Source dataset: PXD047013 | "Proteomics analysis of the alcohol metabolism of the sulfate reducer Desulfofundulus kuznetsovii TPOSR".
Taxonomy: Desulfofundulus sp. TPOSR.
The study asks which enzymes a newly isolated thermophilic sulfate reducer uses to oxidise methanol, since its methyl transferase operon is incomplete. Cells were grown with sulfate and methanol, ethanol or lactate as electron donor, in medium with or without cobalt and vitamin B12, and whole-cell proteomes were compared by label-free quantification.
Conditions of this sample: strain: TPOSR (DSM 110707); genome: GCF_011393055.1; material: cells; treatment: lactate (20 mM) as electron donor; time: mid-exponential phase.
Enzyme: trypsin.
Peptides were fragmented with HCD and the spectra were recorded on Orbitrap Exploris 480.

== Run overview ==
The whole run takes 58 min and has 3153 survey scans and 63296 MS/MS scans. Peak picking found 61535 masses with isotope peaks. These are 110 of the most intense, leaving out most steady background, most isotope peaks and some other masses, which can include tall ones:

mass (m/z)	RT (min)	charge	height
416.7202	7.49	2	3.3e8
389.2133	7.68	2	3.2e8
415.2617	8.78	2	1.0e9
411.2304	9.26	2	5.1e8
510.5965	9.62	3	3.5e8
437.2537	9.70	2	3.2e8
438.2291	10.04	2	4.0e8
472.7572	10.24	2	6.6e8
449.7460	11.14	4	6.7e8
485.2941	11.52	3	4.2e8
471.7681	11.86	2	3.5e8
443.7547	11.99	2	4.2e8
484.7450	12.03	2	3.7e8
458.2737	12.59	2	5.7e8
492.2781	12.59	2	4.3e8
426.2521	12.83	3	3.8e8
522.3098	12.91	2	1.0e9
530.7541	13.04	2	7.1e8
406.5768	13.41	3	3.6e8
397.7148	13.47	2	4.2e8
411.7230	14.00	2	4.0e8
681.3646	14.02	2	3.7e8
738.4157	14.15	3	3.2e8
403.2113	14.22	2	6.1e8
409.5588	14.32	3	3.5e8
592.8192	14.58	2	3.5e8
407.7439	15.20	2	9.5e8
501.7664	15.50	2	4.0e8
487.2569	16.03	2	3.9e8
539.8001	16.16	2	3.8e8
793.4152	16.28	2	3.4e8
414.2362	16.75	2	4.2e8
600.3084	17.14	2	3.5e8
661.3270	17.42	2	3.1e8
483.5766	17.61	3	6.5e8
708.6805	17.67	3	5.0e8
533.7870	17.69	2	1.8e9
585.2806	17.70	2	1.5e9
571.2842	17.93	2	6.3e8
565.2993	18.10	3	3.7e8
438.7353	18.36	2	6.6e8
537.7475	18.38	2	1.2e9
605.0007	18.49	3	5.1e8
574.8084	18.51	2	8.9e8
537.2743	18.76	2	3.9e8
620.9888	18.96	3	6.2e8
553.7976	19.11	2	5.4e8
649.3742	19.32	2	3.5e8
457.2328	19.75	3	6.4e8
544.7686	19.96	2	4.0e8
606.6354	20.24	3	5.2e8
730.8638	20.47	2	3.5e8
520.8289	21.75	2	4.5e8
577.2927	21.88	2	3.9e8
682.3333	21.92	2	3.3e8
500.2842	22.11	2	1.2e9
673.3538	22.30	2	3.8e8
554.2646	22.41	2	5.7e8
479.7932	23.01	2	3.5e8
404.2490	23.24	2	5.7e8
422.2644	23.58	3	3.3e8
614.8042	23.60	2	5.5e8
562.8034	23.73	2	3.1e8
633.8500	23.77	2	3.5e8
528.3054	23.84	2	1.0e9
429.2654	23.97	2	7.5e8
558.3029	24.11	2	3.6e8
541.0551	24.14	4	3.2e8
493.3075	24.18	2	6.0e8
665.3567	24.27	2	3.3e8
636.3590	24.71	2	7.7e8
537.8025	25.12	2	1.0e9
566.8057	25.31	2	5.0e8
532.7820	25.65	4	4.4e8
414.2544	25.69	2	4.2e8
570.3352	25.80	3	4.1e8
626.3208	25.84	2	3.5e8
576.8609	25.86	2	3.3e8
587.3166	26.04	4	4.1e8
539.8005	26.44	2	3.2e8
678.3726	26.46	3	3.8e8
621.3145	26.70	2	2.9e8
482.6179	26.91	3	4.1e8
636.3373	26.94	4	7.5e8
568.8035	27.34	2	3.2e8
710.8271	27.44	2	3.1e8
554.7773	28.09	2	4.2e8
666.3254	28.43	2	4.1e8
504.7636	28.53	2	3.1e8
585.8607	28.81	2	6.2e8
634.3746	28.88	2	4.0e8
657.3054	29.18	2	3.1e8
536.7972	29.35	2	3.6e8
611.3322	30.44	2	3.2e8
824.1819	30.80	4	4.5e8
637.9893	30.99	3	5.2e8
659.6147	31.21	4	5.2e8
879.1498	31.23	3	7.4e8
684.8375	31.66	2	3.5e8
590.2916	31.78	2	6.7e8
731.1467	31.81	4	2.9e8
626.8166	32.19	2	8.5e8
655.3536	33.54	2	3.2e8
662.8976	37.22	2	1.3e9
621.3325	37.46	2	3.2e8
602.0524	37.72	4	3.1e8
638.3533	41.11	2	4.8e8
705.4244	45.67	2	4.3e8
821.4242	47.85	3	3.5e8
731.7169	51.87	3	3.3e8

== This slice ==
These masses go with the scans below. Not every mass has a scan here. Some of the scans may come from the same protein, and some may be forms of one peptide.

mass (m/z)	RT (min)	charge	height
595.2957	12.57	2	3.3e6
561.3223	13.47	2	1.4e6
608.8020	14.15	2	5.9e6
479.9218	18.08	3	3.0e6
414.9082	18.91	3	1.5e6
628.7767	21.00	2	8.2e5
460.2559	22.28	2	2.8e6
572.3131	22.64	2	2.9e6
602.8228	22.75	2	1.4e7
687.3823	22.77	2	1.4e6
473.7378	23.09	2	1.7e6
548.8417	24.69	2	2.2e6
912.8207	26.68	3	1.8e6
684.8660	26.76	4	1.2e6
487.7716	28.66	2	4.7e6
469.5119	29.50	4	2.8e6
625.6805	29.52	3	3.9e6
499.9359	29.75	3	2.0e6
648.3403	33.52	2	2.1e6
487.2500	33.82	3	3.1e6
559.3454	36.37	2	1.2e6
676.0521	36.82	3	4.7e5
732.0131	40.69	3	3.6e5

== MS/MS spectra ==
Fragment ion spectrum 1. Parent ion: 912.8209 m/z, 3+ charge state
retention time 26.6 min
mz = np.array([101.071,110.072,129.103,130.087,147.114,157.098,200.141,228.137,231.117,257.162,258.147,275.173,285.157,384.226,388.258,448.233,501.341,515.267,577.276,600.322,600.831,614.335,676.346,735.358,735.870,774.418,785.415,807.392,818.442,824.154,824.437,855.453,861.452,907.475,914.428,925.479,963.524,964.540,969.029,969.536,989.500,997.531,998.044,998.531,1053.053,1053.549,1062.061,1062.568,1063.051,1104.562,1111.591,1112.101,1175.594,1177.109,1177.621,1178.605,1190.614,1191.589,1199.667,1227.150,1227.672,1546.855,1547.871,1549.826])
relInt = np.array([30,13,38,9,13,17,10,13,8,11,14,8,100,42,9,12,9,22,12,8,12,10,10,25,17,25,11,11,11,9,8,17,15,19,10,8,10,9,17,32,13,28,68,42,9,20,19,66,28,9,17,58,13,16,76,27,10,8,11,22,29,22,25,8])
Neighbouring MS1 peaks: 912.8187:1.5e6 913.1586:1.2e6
Matched peaks:
285.157,b3
384.226,b4
129.103,a2
969.536,y17++ iso1
101.071,Q immonium
997.531,y18++
1547.871,y13 iso1
1546.855,y13
515.267,b5
1053.549,y19-NH3++
1062.061,y19++
969.029,y17++
1111.591,y20++
157.098,b2
1177.109,y21++
258.147,y2-NH3
110.072,H immonium
147.114,y1
228.137,internal VQ
1199.667,y10
257.162,a3
200.141,internal VQ-CO
614.335,b6
1190.614,b12
963.524,y8
130.087,y1-NH3
388.258,y3
501.341,y4
1053.053,b20++
275.173,y2
231.117,internal VM
600.322,y10++
Possible peptides:
* GVQVMVEGPGHVPIHHVETTMLLQK, 99%

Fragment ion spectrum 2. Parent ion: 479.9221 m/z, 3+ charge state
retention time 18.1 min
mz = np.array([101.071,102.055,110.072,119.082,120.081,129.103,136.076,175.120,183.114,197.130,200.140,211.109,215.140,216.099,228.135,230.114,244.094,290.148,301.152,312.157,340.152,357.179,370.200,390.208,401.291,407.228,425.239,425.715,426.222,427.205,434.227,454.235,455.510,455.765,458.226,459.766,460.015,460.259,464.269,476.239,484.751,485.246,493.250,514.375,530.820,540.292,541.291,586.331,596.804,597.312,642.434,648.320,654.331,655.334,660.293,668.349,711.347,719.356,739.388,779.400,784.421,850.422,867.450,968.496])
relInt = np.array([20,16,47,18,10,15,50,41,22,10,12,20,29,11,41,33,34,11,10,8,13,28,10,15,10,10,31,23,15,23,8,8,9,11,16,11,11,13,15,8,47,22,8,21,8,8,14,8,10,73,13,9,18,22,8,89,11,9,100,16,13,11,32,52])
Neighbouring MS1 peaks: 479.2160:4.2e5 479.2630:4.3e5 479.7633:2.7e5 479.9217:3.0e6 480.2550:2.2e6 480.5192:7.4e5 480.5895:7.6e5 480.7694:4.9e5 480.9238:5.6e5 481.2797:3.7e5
Matched peaks:
739.388,y7
668.349,y6
597.312,y5
968.496,y9
110.072,H immonium
484.751,y9++
175.120,y1
228.135,b2
244.094,internal NE
230.114,internal TQ
867.450,y8
215.140,internal IT
357.179,b3
425.715,y8-NH3++
427.205,y3
101.071,Q immonium
211.109,b2-NH3
458.226,internal NEIT
102.055,E immonium
541.291,y10++
340.152,b3-NH3
200.140,a2
216.099,internal NE-CO
290.148,y2
850.422,y8-NH3
370.200,y7++
301.152,internal TQA
596.804,y11-H2O++
197.130,internal IT-H2O
434.227,y8++
540.292,y4
476.239,y9-NH3++
Possible peptides:
* LNEITQAAGLHDR, 99%

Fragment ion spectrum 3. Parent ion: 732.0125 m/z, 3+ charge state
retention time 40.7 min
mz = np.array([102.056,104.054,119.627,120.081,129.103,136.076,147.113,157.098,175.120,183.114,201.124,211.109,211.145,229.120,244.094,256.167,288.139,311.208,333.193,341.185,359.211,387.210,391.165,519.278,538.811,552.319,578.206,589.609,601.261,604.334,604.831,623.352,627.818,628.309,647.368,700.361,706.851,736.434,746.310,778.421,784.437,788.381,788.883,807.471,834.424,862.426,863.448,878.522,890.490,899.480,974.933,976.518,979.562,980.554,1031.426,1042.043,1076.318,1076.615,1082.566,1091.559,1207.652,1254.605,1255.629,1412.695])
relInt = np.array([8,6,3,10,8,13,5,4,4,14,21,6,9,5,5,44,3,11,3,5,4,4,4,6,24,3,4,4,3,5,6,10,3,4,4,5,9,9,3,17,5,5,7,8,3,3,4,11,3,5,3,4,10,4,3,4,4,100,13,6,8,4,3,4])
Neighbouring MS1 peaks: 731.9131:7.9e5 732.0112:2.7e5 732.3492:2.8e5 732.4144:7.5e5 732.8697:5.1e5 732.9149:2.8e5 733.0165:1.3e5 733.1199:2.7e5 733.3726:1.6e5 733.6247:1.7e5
Matched peaks:
201.124,a2
136.076,Y immonium
120.081,F immonium
706.851,y11++
129.103,y1-H2O
102.056,a1
788.883,y12++ iso1
211.109,b2-H2O
1091.559,y8
519.278,y3
147.113,y1
229.120,b2
788.381,y12++
391.165,internal ENF
863.448,y6
1412.695,y11
647.368,y4
976.518,y7
1254.605,y9
627.818,y9++
333.193,y2
601.261,b5-H2O
974.933,y15-NH3++
Possible peptides:
* EVENFYSAYDLSEKWWK, 99%

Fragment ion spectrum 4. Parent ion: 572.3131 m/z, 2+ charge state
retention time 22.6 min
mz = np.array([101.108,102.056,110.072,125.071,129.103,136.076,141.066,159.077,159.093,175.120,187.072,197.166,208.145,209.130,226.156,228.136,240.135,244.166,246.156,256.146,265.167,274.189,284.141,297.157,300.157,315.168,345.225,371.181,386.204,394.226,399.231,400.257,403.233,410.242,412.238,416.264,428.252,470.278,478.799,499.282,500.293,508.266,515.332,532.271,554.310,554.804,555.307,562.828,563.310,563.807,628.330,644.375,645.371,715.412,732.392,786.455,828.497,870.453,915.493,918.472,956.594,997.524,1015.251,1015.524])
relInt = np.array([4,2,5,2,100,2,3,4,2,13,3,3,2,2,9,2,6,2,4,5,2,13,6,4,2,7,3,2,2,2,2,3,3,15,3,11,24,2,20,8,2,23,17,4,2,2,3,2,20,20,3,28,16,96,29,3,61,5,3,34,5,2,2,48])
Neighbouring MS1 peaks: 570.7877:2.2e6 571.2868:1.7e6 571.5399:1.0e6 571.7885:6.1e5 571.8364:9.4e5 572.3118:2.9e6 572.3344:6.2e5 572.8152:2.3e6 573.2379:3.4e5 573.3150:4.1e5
Matched peaks:
1015.524,y8
918.472,y7
732.392,y6
508.266,y8++
563.807,precursor-H2O++ iso1
563.310,precursor-H2O++
175.120,y1
274.189,y2
226.156,b2
532.271,y4
101.108,a1
628.330,y5-NH3
403.233,y3
412.238,b3
209.130,b2-NH3
102.056,E immonium
394.226,b3-H2O
386.204,y3-NH3
208.145,b2-H2O
159.093,W immonium
997.524,y8-H2O
Possible peptides:
* KPWSLEEVR, 99%
Another precursor seems to contribute: INEAAELINR, charge 2, m/z 571.81; its peaks: b2 228.136, y4 515.332, y5 644.375, y6 715.412, y7 786.455, y8 915.493

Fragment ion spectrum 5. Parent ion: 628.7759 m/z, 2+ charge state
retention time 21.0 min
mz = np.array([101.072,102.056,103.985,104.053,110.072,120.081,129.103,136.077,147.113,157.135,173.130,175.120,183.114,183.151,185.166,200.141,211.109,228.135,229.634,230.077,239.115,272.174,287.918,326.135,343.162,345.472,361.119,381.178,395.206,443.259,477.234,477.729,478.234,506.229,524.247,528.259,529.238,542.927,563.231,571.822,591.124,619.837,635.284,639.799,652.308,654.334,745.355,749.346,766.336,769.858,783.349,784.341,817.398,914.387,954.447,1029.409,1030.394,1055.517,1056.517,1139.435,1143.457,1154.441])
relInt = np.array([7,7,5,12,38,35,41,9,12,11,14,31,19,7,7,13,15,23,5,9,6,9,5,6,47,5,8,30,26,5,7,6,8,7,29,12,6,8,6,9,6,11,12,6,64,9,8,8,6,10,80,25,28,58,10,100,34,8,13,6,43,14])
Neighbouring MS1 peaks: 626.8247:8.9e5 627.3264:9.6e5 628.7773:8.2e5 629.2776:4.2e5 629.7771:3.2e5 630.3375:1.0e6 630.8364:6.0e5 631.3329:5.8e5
Matched peaks:
1029.409,y8
783.349,y6
652.308,y5
914.387,y7
343.162,b3
1143.457,y9
175.120,y1
524.247,y4
395.206,y3
228.135,b2
211.109,b2-NH3
200.141,a2
635.284,y5-NH3
104.053,M immonium
230.077,internal ND
136.077,Y immonium
361.119,internal NDM
101.072,Q immonium
102.056,E immonium
326.135,b3-NH3
563.231,y9-H2O++
Possible peptides:
* LNDMMQEGYR, 99%

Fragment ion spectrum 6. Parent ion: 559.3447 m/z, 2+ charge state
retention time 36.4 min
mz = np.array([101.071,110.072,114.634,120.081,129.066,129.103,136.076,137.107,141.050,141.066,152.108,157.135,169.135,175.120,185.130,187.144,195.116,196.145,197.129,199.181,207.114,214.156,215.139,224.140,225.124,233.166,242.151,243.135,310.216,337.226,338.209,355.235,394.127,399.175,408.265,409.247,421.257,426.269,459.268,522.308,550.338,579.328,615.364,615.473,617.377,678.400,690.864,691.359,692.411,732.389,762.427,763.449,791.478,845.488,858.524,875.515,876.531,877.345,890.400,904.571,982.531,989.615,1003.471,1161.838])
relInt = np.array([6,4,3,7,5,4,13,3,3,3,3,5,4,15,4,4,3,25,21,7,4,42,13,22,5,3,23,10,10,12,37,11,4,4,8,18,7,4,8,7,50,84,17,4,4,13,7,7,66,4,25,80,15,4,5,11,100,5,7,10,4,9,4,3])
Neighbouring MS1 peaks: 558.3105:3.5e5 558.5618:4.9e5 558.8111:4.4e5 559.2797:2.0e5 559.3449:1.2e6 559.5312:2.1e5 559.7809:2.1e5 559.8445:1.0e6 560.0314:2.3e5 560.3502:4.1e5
Matched peaks: no assignments
Possible peptides: unknown

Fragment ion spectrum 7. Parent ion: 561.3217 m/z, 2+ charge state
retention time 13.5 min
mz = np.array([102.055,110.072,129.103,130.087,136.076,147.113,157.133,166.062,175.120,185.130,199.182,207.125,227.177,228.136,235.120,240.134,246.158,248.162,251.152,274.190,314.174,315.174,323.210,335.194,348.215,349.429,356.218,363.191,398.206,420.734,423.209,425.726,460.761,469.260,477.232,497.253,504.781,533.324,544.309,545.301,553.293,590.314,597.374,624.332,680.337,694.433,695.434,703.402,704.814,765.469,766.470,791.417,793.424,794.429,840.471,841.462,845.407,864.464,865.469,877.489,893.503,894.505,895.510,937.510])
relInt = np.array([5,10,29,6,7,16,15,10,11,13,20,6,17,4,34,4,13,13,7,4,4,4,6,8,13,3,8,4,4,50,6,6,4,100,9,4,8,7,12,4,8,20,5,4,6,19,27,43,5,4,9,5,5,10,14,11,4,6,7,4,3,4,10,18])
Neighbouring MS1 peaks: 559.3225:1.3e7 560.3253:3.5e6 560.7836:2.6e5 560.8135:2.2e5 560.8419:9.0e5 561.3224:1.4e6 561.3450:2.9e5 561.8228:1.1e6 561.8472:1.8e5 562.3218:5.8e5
Matched peaks:
469.260,y8++
420.734,y7++
703.402,y6
235.120,internal PH
129.103,y1-H2O
590.314,y5
199.182,internal II-CO
937.510,y8
227.177,internal II
147.113,y1
157.133,a2
840.471,y7
185.130,b2
110.072,H immonium
477.232,y4
504.781,y9++
251.152,internal HI
130.087,y1-NH3
207.125,internal PH-CO
323.210,b6++
102.055,E immonium
363.191,y3
228.136,internal IN
Possible peptides:
* LAPHIINSEK, 99%

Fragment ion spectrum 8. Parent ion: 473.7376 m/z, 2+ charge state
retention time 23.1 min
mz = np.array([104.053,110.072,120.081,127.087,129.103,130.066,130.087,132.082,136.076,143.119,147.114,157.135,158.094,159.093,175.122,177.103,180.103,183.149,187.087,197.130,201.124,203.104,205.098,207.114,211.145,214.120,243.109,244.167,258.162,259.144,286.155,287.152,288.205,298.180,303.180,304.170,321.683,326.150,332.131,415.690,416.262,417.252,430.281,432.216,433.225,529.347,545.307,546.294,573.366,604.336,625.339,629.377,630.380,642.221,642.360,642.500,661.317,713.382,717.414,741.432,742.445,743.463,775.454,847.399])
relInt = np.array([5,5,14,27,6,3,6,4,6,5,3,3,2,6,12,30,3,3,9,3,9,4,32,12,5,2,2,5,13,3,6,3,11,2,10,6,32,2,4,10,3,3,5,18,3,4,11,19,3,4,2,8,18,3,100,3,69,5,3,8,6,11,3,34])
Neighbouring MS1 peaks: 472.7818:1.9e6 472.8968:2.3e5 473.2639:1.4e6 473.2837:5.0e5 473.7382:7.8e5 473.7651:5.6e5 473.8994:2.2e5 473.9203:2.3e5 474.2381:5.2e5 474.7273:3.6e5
Matched peaks:
661.317,y5
847.399,y6
546.294,y4
258.162,a2
175.122,y1
288.205,y2
415.690,y6-NH3++
286.155,b2
159.093,W immonium
417.252,y3
158.094,y1-NH3
Possible peptides:
* VWDEELR, 99%

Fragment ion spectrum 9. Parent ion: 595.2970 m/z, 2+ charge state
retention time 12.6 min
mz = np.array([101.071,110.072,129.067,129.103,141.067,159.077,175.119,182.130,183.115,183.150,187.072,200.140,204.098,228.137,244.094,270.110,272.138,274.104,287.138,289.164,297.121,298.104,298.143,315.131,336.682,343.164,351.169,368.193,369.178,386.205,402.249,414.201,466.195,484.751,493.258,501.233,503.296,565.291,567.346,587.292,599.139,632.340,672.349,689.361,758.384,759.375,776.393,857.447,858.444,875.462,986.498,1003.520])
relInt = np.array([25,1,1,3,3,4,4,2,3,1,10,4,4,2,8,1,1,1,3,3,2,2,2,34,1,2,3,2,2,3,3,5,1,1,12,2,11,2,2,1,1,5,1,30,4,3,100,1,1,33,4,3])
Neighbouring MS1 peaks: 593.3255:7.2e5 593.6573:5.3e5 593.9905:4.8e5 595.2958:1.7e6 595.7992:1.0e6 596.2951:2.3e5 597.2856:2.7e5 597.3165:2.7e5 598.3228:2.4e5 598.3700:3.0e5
Matched peaks:
776.393,y6
315.131,b3
875.462,y7
101.071,a1
187.072,internal EG
414.201,b4
175.119,y1
758.384,y6-H2O
159.077,internal EG-CO
386.205,a4
287.138,a3
759.375,y6-NH3
297.121,b3-H2O
369.178,internal GVDP
298.104,b3-NH3
858.444,y7-NH3
857.447,y7-H2O
Possible peptides:
* QEGVDPEFIR, 70%

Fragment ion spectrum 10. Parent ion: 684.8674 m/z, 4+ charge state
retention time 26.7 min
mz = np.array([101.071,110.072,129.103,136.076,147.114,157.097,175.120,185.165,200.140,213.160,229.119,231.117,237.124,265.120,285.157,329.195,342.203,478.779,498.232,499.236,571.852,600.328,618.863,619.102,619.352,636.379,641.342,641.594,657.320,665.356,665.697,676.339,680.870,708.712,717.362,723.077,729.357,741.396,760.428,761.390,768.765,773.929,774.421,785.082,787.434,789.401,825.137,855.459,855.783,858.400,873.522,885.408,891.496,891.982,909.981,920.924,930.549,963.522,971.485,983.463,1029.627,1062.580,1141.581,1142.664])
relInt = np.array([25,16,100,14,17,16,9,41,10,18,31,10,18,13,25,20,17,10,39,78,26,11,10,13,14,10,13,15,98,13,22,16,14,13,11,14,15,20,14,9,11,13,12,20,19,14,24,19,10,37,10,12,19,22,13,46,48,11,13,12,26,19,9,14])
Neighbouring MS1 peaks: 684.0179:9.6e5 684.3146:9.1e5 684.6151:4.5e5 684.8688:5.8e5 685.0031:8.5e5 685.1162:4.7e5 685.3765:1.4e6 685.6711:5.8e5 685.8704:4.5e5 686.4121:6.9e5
Same neutral mass as scan 1, at another charge and at about the same time. Recurring here: scan 1's b2, b3, y1, y8 and y10++.
Matched peaks:
129.103,a2
498.232,b5-NH3
285.157,b3
101.071,Q immonium
891.982,y15++
785.082,y21+++
741.396,y20+++
1062.580,y9
147.114,y1
110.072,H immonium
157.097,b2
773.929,y13++
665.356,y18+++
600.328,y10++
963.522,y8
Possible peptides:
* GVQVMVEGPGHVPIHHVETTMLLQK, 90%

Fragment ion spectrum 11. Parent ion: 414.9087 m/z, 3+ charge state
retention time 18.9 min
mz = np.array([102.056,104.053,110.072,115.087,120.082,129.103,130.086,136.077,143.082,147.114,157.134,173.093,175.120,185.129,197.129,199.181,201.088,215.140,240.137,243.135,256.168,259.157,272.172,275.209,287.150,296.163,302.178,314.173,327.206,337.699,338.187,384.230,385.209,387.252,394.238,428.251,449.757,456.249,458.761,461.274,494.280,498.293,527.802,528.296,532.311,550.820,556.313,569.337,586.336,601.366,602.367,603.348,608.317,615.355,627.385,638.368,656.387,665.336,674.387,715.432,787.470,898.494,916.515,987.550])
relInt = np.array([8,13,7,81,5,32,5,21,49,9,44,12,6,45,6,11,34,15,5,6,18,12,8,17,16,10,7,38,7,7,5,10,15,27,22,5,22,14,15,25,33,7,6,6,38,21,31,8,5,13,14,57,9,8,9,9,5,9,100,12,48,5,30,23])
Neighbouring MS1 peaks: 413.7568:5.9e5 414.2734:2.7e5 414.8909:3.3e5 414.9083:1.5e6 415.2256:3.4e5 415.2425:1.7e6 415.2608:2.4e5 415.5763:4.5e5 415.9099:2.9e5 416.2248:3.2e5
Matched peaks:
674.387,y7
115.087,a2
603.348,y6
143.082,b2
787.470,y8
185.129,internal AL
157.134,internal AL-CO
314.173,internal LAE
532.311,y5
201.088,internal AE
494.280,y10++
129.103,y1-H2O
916.515,y9
461.274,y4
987.550,y10
449.757,y9-H2O++
394.238,y8++
550.820,y11++
256.168,b3
275.209,y2
385.209,internal ALAE
458.761,y9++
215.140,internal EI-CO
456.249,b5
173.093,internal AE-CO
296.163,internal LAE-H2O
147.114,y1
102.056,E immonium
569.337,b6
337.699,y7++
327.206,b4
302.178,y6++
243.135,internal EI
586.336,y12++
130.086,y1-NH3
428.251,a5
Possible peptides:
* AALAEIAAAGEKK, 99%

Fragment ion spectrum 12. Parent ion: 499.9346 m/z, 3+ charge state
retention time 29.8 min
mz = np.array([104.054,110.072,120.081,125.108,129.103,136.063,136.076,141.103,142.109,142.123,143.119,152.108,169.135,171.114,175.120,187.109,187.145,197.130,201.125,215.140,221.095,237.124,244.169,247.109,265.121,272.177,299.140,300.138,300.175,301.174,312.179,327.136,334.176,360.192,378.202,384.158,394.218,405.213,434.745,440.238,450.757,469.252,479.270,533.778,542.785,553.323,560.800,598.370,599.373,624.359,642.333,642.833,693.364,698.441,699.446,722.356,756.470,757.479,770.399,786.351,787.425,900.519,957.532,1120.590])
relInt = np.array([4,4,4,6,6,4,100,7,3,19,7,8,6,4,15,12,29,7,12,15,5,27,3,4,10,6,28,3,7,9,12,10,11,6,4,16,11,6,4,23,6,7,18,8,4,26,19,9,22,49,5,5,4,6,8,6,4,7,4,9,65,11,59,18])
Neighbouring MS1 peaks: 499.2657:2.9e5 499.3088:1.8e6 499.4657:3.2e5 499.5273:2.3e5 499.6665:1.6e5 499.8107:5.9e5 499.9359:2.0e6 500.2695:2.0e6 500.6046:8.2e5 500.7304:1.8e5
Matched peaks:
136.076,Y immonium
787.425,y6
957.532,y8
624.359,y5
187.145,a2
299.140,internal YY-CO
237.124,internal TY-CO
553.323,y4
440.238,y3
560.800,y9++
479.270,y8++
1120.590,y9
384.158,internal YYG
215.140,b2
175.120,y1
312.179,y2
900.519,y7
394.218,y6++
334.176,internal YGL
265.121,internal TY
327.136,internal YY
143.119,internal GL-CO
197.130,b2-H2O
360.192,b3-H2O
405.213,internal GLYA
450.757,y7++
221.095,internal YG
642.833,y10++ iso1
642.333,y10++
110.072,H immonium
693.364,b6-H2O
247.109,internal TY-H2O
770.399,y6-NH3
171.114,internal GL
378.202,b3
Possible peptides:
* LTYYGLYALQHR, 99%

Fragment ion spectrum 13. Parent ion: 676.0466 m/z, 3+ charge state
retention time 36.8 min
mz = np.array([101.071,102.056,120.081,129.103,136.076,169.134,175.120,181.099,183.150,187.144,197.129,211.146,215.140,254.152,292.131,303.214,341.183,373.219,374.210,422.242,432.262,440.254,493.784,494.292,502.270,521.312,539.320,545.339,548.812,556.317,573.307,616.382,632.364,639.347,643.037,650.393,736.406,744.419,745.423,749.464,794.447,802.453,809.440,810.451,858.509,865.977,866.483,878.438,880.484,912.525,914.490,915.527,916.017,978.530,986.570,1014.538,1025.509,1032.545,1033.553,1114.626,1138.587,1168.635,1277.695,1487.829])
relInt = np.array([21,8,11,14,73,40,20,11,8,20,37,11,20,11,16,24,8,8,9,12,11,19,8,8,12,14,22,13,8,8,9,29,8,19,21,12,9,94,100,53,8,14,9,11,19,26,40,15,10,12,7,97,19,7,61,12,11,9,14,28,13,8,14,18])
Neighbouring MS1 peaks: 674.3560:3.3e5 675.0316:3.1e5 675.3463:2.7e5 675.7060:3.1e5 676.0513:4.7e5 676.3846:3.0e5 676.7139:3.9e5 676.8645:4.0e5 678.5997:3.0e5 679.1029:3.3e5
Matched peaks:
745.423,y6
915.527,y8
744.419,y13++
136.076,Y immonium
986.570,y9
749.464,b8
169.134,a2
866.483,y16++ iso1
197.129,b2
616.382,y5
1114.626,y10
865.977,y16++
303.214,y2
539.320,b6
101.071,Q immonium
175.120,y1
639.347,y11++
440.254,b5
858.509,y7
1487.829,y13
292.131,internal YQ
1277.695,y11
521.312,b6-H2O
545.339,y4
912.525,b9
502.270,internal PIYQ
422.242,b5-H2O
432.262,y3
211.146,internal PI
254.152,internal PVG
573.307,internal PIYQA
374.210,internal PIY
183.150,internal PI-CO
341.183,internal PVGS
102.056,E immonium
548.812,y10-H2O++
493.784,y9++
1168.635,b12
373.219,y6++
Possible peptides:
* VPVGSVPIYQAGIEAIEKR, 90%

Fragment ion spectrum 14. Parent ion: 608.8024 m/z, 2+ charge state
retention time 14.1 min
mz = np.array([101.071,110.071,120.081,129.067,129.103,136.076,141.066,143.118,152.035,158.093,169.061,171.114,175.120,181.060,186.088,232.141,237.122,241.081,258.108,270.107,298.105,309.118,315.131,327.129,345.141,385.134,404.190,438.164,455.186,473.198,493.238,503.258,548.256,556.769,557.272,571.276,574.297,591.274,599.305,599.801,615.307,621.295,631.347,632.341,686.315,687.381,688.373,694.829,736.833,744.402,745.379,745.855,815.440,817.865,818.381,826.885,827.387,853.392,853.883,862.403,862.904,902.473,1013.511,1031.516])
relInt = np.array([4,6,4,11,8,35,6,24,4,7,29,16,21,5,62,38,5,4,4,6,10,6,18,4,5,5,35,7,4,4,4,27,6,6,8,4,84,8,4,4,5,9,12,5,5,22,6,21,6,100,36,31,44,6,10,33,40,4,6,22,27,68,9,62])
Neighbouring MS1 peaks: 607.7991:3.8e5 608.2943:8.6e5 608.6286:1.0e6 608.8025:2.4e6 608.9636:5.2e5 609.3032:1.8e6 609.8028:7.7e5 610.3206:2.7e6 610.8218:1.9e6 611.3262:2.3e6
Matched peaks:
744.402,y8
574.297,y6
902.473,y10
1031.516,y11
186.088,b2
815.440,y9
232.141,y2
404.190,y4
169.061,b2-NH3
503.258,y5
143.118,internal GI-CO
687.381,y7
175.120,y1
315.131,b3
171.114,internal GI
129.067,internal AG
298.105,b3-NH3
1013.511,y11-H2O
557.272,y6-NH3
158.093,a2
345.141,internal QES
385.134,b4-NH3
599.801,precursor-H2O++
258.108,internal QE
101.071,Q immonium
473.198,b5
455.186,b5-H2O
327.129,internal QES-H2O
Possible peptides:
* GQESAGIAVGDGR, 99%

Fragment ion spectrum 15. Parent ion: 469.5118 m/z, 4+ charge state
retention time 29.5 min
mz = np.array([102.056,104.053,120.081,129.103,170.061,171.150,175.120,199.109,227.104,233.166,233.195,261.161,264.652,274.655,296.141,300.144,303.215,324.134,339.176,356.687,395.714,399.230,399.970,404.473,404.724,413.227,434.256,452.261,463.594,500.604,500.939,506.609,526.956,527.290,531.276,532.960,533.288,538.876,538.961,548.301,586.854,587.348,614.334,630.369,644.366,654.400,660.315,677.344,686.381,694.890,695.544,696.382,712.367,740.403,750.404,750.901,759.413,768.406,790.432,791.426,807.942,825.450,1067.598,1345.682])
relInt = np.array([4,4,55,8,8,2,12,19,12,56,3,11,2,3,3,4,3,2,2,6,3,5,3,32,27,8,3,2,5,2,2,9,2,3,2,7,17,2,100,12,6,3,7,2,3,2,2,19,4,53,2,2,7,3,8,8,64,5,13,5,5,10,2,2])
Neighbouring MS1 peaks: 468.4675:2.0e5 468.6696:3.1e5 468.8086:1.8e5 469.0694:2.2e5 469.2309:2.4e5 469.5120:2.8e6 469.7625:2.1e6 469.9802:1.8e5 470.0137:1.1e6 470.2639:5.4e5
Matched peaks:
538.961,y13+++
759.413,y12++
233.166,a2
120.081,F immonium
694.890,y11++
404.473,y13++++
404.724,y13++++ iso1
199.109,internal PE-CO
677.344,y5
790.432,y6
175.120,y1
548.301,y4
227.104,internal PE
261.161,b2
506.609,y12+++
750.901,y12-NH3++
750.404,y12-H2O++
712.367,internal PETDRL
586.854,y9++
807.942,y13++
463.594,y11+++
686.381,y11-NH3++
104.053,M immonium
102.056,E immonium
395.714,y6++
434.256,y3
644.366,y10++
303.215,y2
274.655,y4++
339.176,y5++
531.276,y4-NH3
1067.598,b9-H2O
660.315,y5-NH3
452.261,y7++
Possible peptides:
* LFPETDRLIIENMKR, 99%

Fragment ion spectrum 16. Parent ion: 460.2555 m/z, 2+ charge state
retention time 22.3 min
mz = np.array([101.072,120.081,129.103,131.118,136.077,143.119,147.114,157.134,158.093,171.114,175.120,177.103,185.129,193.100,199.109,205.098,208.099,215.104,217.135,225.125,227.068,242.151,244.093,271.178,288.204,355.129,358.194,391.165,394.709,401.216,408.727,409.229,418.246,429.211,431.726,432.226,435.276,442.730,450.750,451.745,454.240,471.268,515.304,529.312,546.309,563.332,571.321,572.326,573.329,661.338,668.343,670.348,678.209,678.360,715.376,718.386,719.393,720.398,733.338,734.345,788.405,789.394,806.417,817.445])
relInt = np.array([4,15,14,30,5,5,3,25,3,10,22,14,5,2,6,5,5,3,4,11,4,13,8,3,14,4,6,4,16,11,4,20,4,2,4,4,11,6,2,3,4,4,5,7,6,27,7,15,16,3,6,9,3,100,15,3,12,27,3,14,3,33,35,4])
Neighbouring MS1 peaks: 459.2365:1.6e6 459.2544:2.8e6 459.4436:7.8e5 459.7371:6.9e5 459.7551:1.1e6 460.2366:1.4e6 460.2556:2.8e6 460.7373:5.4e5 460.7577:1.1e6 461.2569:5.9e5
Matched peaks:
678.360,y5
806.417,y6
789.394,y6-NH3
563.332,y4
175.120,y1
394.709,y6-H2O++
120.081,F immonium
288.204,y2
242.151,b2
225.125,b2-NH3
435.276,y3
244.093,internal QD
546.309,y4-NH3
391.165,internal DQF
418.246,y3-NH3
101.072,Q immonium
451.745,precursor-NH3++
271.178,y2-NH3
158.093,y1-NH3
661.338,y5-NH3
788.405,y6-H2O
Possible peptides:
* LQDQFLR, 99%

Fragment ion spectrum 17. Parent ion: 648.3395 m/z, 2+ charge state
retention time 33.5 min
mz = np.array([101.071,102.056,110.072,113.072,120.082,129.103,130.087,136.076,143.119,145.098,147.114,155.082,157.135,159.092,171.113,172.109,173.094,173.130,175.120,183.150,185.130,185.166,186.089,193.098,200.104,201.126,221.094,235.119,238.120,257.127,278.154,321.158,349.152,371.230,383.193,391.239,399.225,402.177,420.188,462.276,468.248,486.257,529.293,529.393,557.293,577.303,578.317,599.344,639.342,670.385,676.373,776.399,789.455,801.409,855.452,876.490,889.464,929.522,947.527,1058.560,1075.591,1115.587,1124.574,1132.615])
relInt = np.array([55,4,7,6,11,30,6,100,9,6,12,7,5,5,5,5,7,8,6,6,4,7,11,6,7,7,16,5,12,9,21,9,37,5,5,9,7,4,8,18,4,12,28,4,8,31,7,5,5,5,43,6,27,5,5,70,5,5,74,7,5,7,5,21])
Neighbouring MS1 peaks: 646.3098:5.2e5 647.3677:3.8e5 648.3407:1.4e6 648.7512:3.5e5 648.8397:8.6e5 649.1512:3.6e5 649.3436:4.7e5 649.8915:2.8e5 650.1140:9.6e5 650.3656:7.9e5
Matched peaks:
136.076,Y immonium
947.527,y9
876.490,y8
101.071,Q immonium
676.373,y6
349.152,b3
577.303,y5
129.103,y1-H2O
529.293,y10-H2O++
789.455,y7
1132.615,y11
278.154,y2
462.276,y4
221.094,b2
147.114,y1
186.089,internal GQ
391.239,y3
321.158,a3
257.127,internal GQA
420.188,b4
173.130,internal SL-CO
1058.560,y10-NH3
200.104,internal QA
1115.587,y11-NH3
201.126,internal SL
399.225,internal LVDA
193.098,a2
130.087,y1-NH3
157.135,internal AI-CO
1075.591,y10
929.522,y9-H2O
639.342,precursor-H2O++
371.230,internal ASLV
172.109,internal QA-CO
402.177,b4-H2O
185.130,internal AI
Possible peptides:
* YGQASLVDAIMK, 99%

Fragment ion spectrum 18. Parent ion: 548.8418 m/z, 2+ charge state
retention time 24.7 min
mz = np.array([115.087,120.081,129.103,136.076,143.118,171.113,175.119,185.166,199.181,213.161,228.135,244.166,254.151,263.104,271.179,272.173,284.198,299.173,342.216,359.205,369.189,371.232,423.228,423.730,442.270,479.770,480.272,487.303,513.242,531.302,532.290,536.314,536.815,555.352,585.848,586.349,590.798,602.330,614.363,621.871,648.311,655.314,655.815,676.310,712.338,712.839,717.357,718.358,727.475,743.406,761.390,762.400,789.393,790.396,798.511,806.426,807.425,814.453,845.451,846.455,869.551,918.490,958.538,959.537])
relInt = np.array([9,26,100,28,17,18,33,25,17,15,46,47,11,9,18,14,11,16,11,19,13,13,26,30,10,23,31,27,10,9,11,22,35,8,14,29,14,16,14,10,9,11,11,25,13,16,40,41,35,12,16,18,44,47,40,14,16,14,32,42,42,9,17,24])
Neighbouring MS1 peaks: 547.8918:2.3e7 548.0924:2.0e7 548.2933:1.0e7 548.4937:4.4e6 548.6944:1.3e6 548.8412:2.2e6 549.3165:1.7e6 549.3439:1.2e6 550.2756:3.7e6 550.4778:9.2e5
Matched peaks:
129.103,y1-H2O
244.166,y2
228.135,b3
869.551,y9
798.511,y8
727.475,y7
271.179,a4
299.173,b4
Possible peptides:
* AGVAAGTIVIPK, 90%
Another precursor seems to contribute: RPDGSYIKFDENAAVIIKDDKSPR, charge 5, m/z 547.69; its peaks: y1 175.119, y2 272.173, y3 359.205, b3 369.189, y4 487.303, b5 513.242, y5 602.330, b6 676.310, y6 717.357, b7 789.393, y7 845.451, y8 958.538

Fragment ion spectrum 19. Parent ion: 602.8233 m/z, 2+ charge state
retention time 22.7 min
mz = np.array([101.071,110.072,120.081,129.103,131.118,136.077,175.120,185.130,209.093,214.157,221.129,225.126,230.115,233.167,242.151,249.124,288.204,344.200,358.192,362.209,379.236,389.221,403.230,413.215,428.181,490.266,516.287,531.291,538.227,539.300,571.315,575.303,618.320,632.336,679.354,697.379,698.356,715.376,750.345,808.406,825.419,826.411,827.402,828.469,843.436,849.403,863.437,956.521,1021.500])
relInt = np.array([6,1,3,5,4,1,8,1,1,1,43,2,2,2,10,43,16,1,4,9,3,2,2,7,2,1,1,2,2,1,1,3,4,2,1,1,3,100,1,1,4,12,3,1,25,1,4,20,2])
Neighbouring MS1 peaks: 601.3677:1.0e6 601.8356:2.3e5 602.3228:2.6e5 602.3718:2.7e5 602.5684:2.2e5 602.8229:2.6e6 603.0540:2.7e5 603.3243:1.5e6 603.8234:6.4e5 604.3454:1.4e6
Matched peaks:
715.376,y6
249.124,b2
221.129,a2
843.436,y7
956.521,y8
288.204,y2
826.411,y7-NH3
242.151,internal IQ
362.209,b3
175.120,y1
413.215,y7-H2O++
101.071,Q immonium
358.192,y6++
618.320,y5
825.419,y7-H2O
120.081,F immonium
698.356,y6-NH3
428.181,internal PSQD
531.291,y4
403.230,y3
389.221,internal FIQ
344.200,b3-H2O
490.266,b4
214.157,internal IQ-CO
Possible peptides:
* TFIQPSQDLR, 99%

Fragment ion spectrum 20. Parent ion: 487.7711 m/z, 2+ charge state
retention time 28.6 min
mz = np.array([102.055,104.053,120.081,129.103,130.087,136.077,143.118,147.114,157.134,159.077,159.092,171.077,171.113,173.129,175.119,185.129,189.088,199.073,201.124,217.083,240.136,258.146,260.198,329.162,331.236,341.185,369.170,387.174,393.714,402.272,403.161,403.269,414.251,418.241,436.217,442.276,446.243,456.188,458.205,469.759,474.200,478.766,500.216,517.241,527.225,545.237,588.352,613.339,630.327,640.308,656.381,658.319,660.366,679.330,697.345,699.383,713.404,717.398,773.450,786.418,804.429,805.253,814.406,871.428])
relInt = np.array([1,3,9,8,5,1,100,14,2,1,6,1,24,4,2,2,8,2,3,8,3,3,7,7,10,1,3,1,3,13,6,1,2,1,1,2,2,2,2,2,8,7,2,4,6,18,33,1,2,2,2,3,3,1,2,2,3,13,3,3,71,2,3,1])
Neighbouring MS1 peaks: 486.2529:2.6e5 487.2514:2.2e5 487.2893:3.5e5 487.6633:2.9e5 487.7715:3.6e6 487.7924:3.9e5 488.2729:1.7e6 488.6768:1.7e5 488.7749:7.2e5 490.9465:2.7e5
Matched peaks:
143.118,a2
804.429,y7
588.352,y5
171.113,b2
147.114,y1
402.272,y4
717.398,y6
331.236,y3
129.103,y1-H2O
474.200,internal SEWA
189.088,internal SE-CO
217.083,internal SE
329.162,internal WAA
260.198,y2
478.766,precursor-H2O++
403.161,internal SEW
159.092,W immonium
130.087,y1-NH3
173.129,internal LS-CO
786.418,y7-H2O
258.146,b3
240.136,b3-H2O
201.124,internal LS
393.714,y7-H2O++
699.383,y6-H2O
458.205,internal EWAA
199.073,internal SE-H2O
185.129,internal AI
157.134,internal AI-CO
102.055,E immonium
Possible peptides:
* GLSEWAAIK, 99%

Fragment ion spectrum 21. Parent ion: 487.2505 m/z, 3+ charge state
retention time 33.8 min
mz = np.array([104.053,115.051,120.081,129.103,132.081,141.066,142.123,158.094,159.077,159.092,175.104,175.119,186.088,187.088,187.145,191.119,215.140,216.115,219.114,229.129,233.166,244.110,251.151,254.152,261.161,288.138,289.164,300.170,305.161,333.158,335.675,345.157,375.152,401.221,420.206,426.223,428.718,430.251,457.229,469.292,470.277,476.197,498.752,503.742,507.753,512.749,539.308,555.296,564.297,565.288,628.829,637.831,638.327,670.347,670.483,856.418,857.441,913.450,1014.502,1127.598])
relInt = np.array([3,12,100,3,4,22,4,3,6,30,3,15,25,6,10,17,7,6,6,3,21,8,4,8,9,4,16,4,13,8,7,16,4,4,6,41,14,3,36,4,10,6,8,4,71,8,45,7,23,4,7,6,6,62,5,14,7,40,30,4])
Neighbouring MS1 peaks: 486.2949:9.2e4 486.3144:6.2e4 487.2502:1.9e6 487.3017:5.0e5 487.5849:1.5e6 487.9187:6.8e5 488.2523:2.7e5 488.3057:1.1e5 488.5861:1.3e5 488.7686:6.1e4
Matched peaks:
120.081,F immonium
507.753,y8++
670.347,y5
539.308,y4
426.223,y3
913.450,y7
457.229,y7++
1014.502,y8
159.092,W immonium
186.088,b3
564.297,y9++
141.066,internal TG-H2O
233.166,internal FL-CO
191.119,internal AF-CO
345.157,internal TGW
289.164,y2
175.119,y1
428.718,y6++
305.161,a4
115.051,b2
187.145,internal LT-CO
261.161,internal FL
498.752,y8-H2O++
333.158,b4
244.110,internal GW
628.829,y10-H2O++
555.296,y9-H2O++
335.675,y5++
215.140,internal LT
219.114,internal AF
638.327,y10++ iso1
476.197,internal TGWM
216.115,internal GW-CO
420.206,y6-NH3++
637.831,y10++
159.077,internal TG
375.152,internal GWM
251.151,internal LH
104.053,M immonium
158.094,a3
Possible peptides:
* GGAFLTGWMLHNR, 99%

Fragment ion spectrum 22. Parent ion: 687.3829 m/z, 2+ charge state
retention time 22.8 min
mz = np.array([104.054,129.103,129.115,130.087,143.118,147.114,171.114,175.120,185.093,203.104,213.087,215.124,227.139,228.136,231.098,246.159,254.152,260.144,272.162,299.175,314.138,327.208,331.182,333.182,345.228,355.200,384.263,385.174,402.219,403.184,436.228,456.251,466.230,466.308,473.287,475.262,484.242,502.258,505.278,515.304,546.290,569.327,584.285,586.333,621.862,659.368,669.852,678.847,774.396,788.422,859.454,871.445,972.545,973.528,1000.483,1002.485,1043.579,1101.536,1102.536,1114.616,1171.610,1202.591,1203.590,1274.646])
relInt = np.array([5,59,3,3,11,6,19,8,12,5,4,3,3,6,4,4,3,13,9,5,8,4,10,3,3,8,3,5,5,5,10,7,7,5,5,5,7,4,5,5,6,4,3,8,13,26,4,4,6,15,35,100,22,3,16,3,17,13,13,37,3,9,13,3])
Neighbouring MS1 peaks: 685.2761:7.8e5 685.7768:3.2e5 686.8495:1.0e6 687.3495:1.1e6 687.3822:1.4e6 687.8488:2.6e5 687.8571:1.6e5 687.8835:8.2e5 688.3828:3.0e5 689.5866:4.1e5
Matched peaks:
129.103,y1-H2O
1114.616,y12
859.454,y9
659.368,y7
972.545,y10
1043.579,y11
788.422,y8
260.144,b2
621.862,y13++
331.182,b3
546.290,y6
147.114,y1
104.054,M immonium
402.219,b4
515.304,b5
130.087,y1-NH3
333.182,y3
384.263,internal KAAL
Possible peptides:
* MKAALAEIAAAGEK, 99%

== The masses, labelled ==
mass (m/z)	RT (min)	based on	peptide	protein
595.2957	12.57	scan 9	QEGVDPEFIR (uncertain)	Phosphomethylpyrimidine synthase (A0A1M6M783), if the peptide is right
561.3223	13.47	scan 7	LAPHIINSEK	SEC-C motif-containing protein (A0A1M6MT38)
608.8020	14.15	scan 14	GQESAGIAVGDGR	purF
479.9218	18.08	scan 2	LNEITQAAGLHDR	DUF234 domain-containing protein (A0A1M6ART3)
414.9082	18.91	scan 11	AALAEIAAAGEKK	Endonuclease, Uma2 family (Restriction endonuclease fold) (A0A1M6FRU1)
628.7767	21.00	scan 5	LNDMMQEGYR	SEC-C motif-containing protein (A0A1M6MT38)
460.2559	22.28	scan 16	LQDQFLR	DUF234 domain-containing protein (A0A1M6ART3)
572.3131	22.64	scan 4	KPWSLEEVR	SEC-C motif-containing protein (A0A1M6MT38)
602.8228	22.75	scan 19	TFIQPSQDLR	purF
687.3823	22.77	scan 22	MKAALAEIAAAGEK	Endonuclease, Uma2 family (Restriction endonuclease fold) (A0A1M6FRU1)
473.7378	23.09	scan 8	VWDEELR	DUF234 domain-containing protein (A0A1M6ART3)
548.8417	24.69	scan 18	AGVAAGTIVIPK	Phosphomethylpyrimidine synthase (A0A1M6M783)
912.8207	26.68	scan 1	GVQVMVEGPGHVPIHHVETTMLLQK	Phosphomethylpyrimidine synthase (A0A1M6M783)
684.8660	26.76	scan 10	GVQVMVEGPGHVPIHHVETTMLLQK	Phosphomethylpyrimidine synthase (A0A1M6M783)
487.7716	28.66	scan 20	GLSEWAAIK	rnj
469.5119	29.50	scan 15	LFPETDRLIIENMKR	SEC-C motif-containing protein (A0A1M6MT38)
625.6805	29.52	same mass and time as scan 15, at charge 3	LFPETDRLIIENMKR	SEC-C motif-containing protein (A0A1M6MT38)
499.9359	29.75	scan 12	LTYYGLYALQHR	purF
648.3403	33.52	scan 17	YGQASLVDAIMK	purF
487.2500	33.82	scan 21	GGAFLTGWMLHNR	Phosphomethylpyrimidine synthase (A0A1M6M783)
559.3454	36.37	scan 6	no label	-
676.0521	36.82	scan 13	VPVGSVPIYQAGIEAIEKR	Phosphomethylpyrimidine synthase (A0A1M6M783)
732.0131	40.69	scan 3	EVENFYSAYDLSEKWWK	SEC-C motif-containing protein (A0A1M6MT38)

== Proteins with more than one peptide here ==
- Scans 1, 10, 13, 18 and 21: 4 peptides of Phosphomethylpyrimidine synthase (SAMN02745219_03345, A0A1M6M783, Desulfofundulus thermosubterraneus). These scans cover residues 32-43, 116-134, 187-199 and 259-283 of its 424 residues. Scan 9 may belong here too.
- Scans 2, 8 and 16: 3 peptides of DUF234 domain-containing protein (SAMN02745219_00243, A0A1M6ART3, Desulfofundulus thermosubterraneus). These scans cover residues 126-132, 259-271 and 308-314 of its 473 residues.
- Scans 3, 4, 5, 7 and 15: 5 peptides of SEC-C motif-containing protein (SAMN02745219_03519, A0A1M6MT38, Desulfofundulus thermosubterraneus). These scans cover residues 29-37, 63-79, 104-123 and 203-217 of its 307 residues.
- Scans 11 and 22: 2 peptides of Endonuclease, Uma2 family (Restriction endonuclease fold) (SAMN02745219_01528, A0A1M6FRU1, Desulfofundulus thermosubterraneus). These scans cover residues 1-15 of its 192 residues.
- Scans 12, 14, 17 and 19: 4 peptides of Amidophosphoribosyltransferase (purF, A0A1M6IVF5, Desulfofundulus thermosubterraneus). These scans cover residues 31-55, 153-164 and 328-337 of its 473 residues.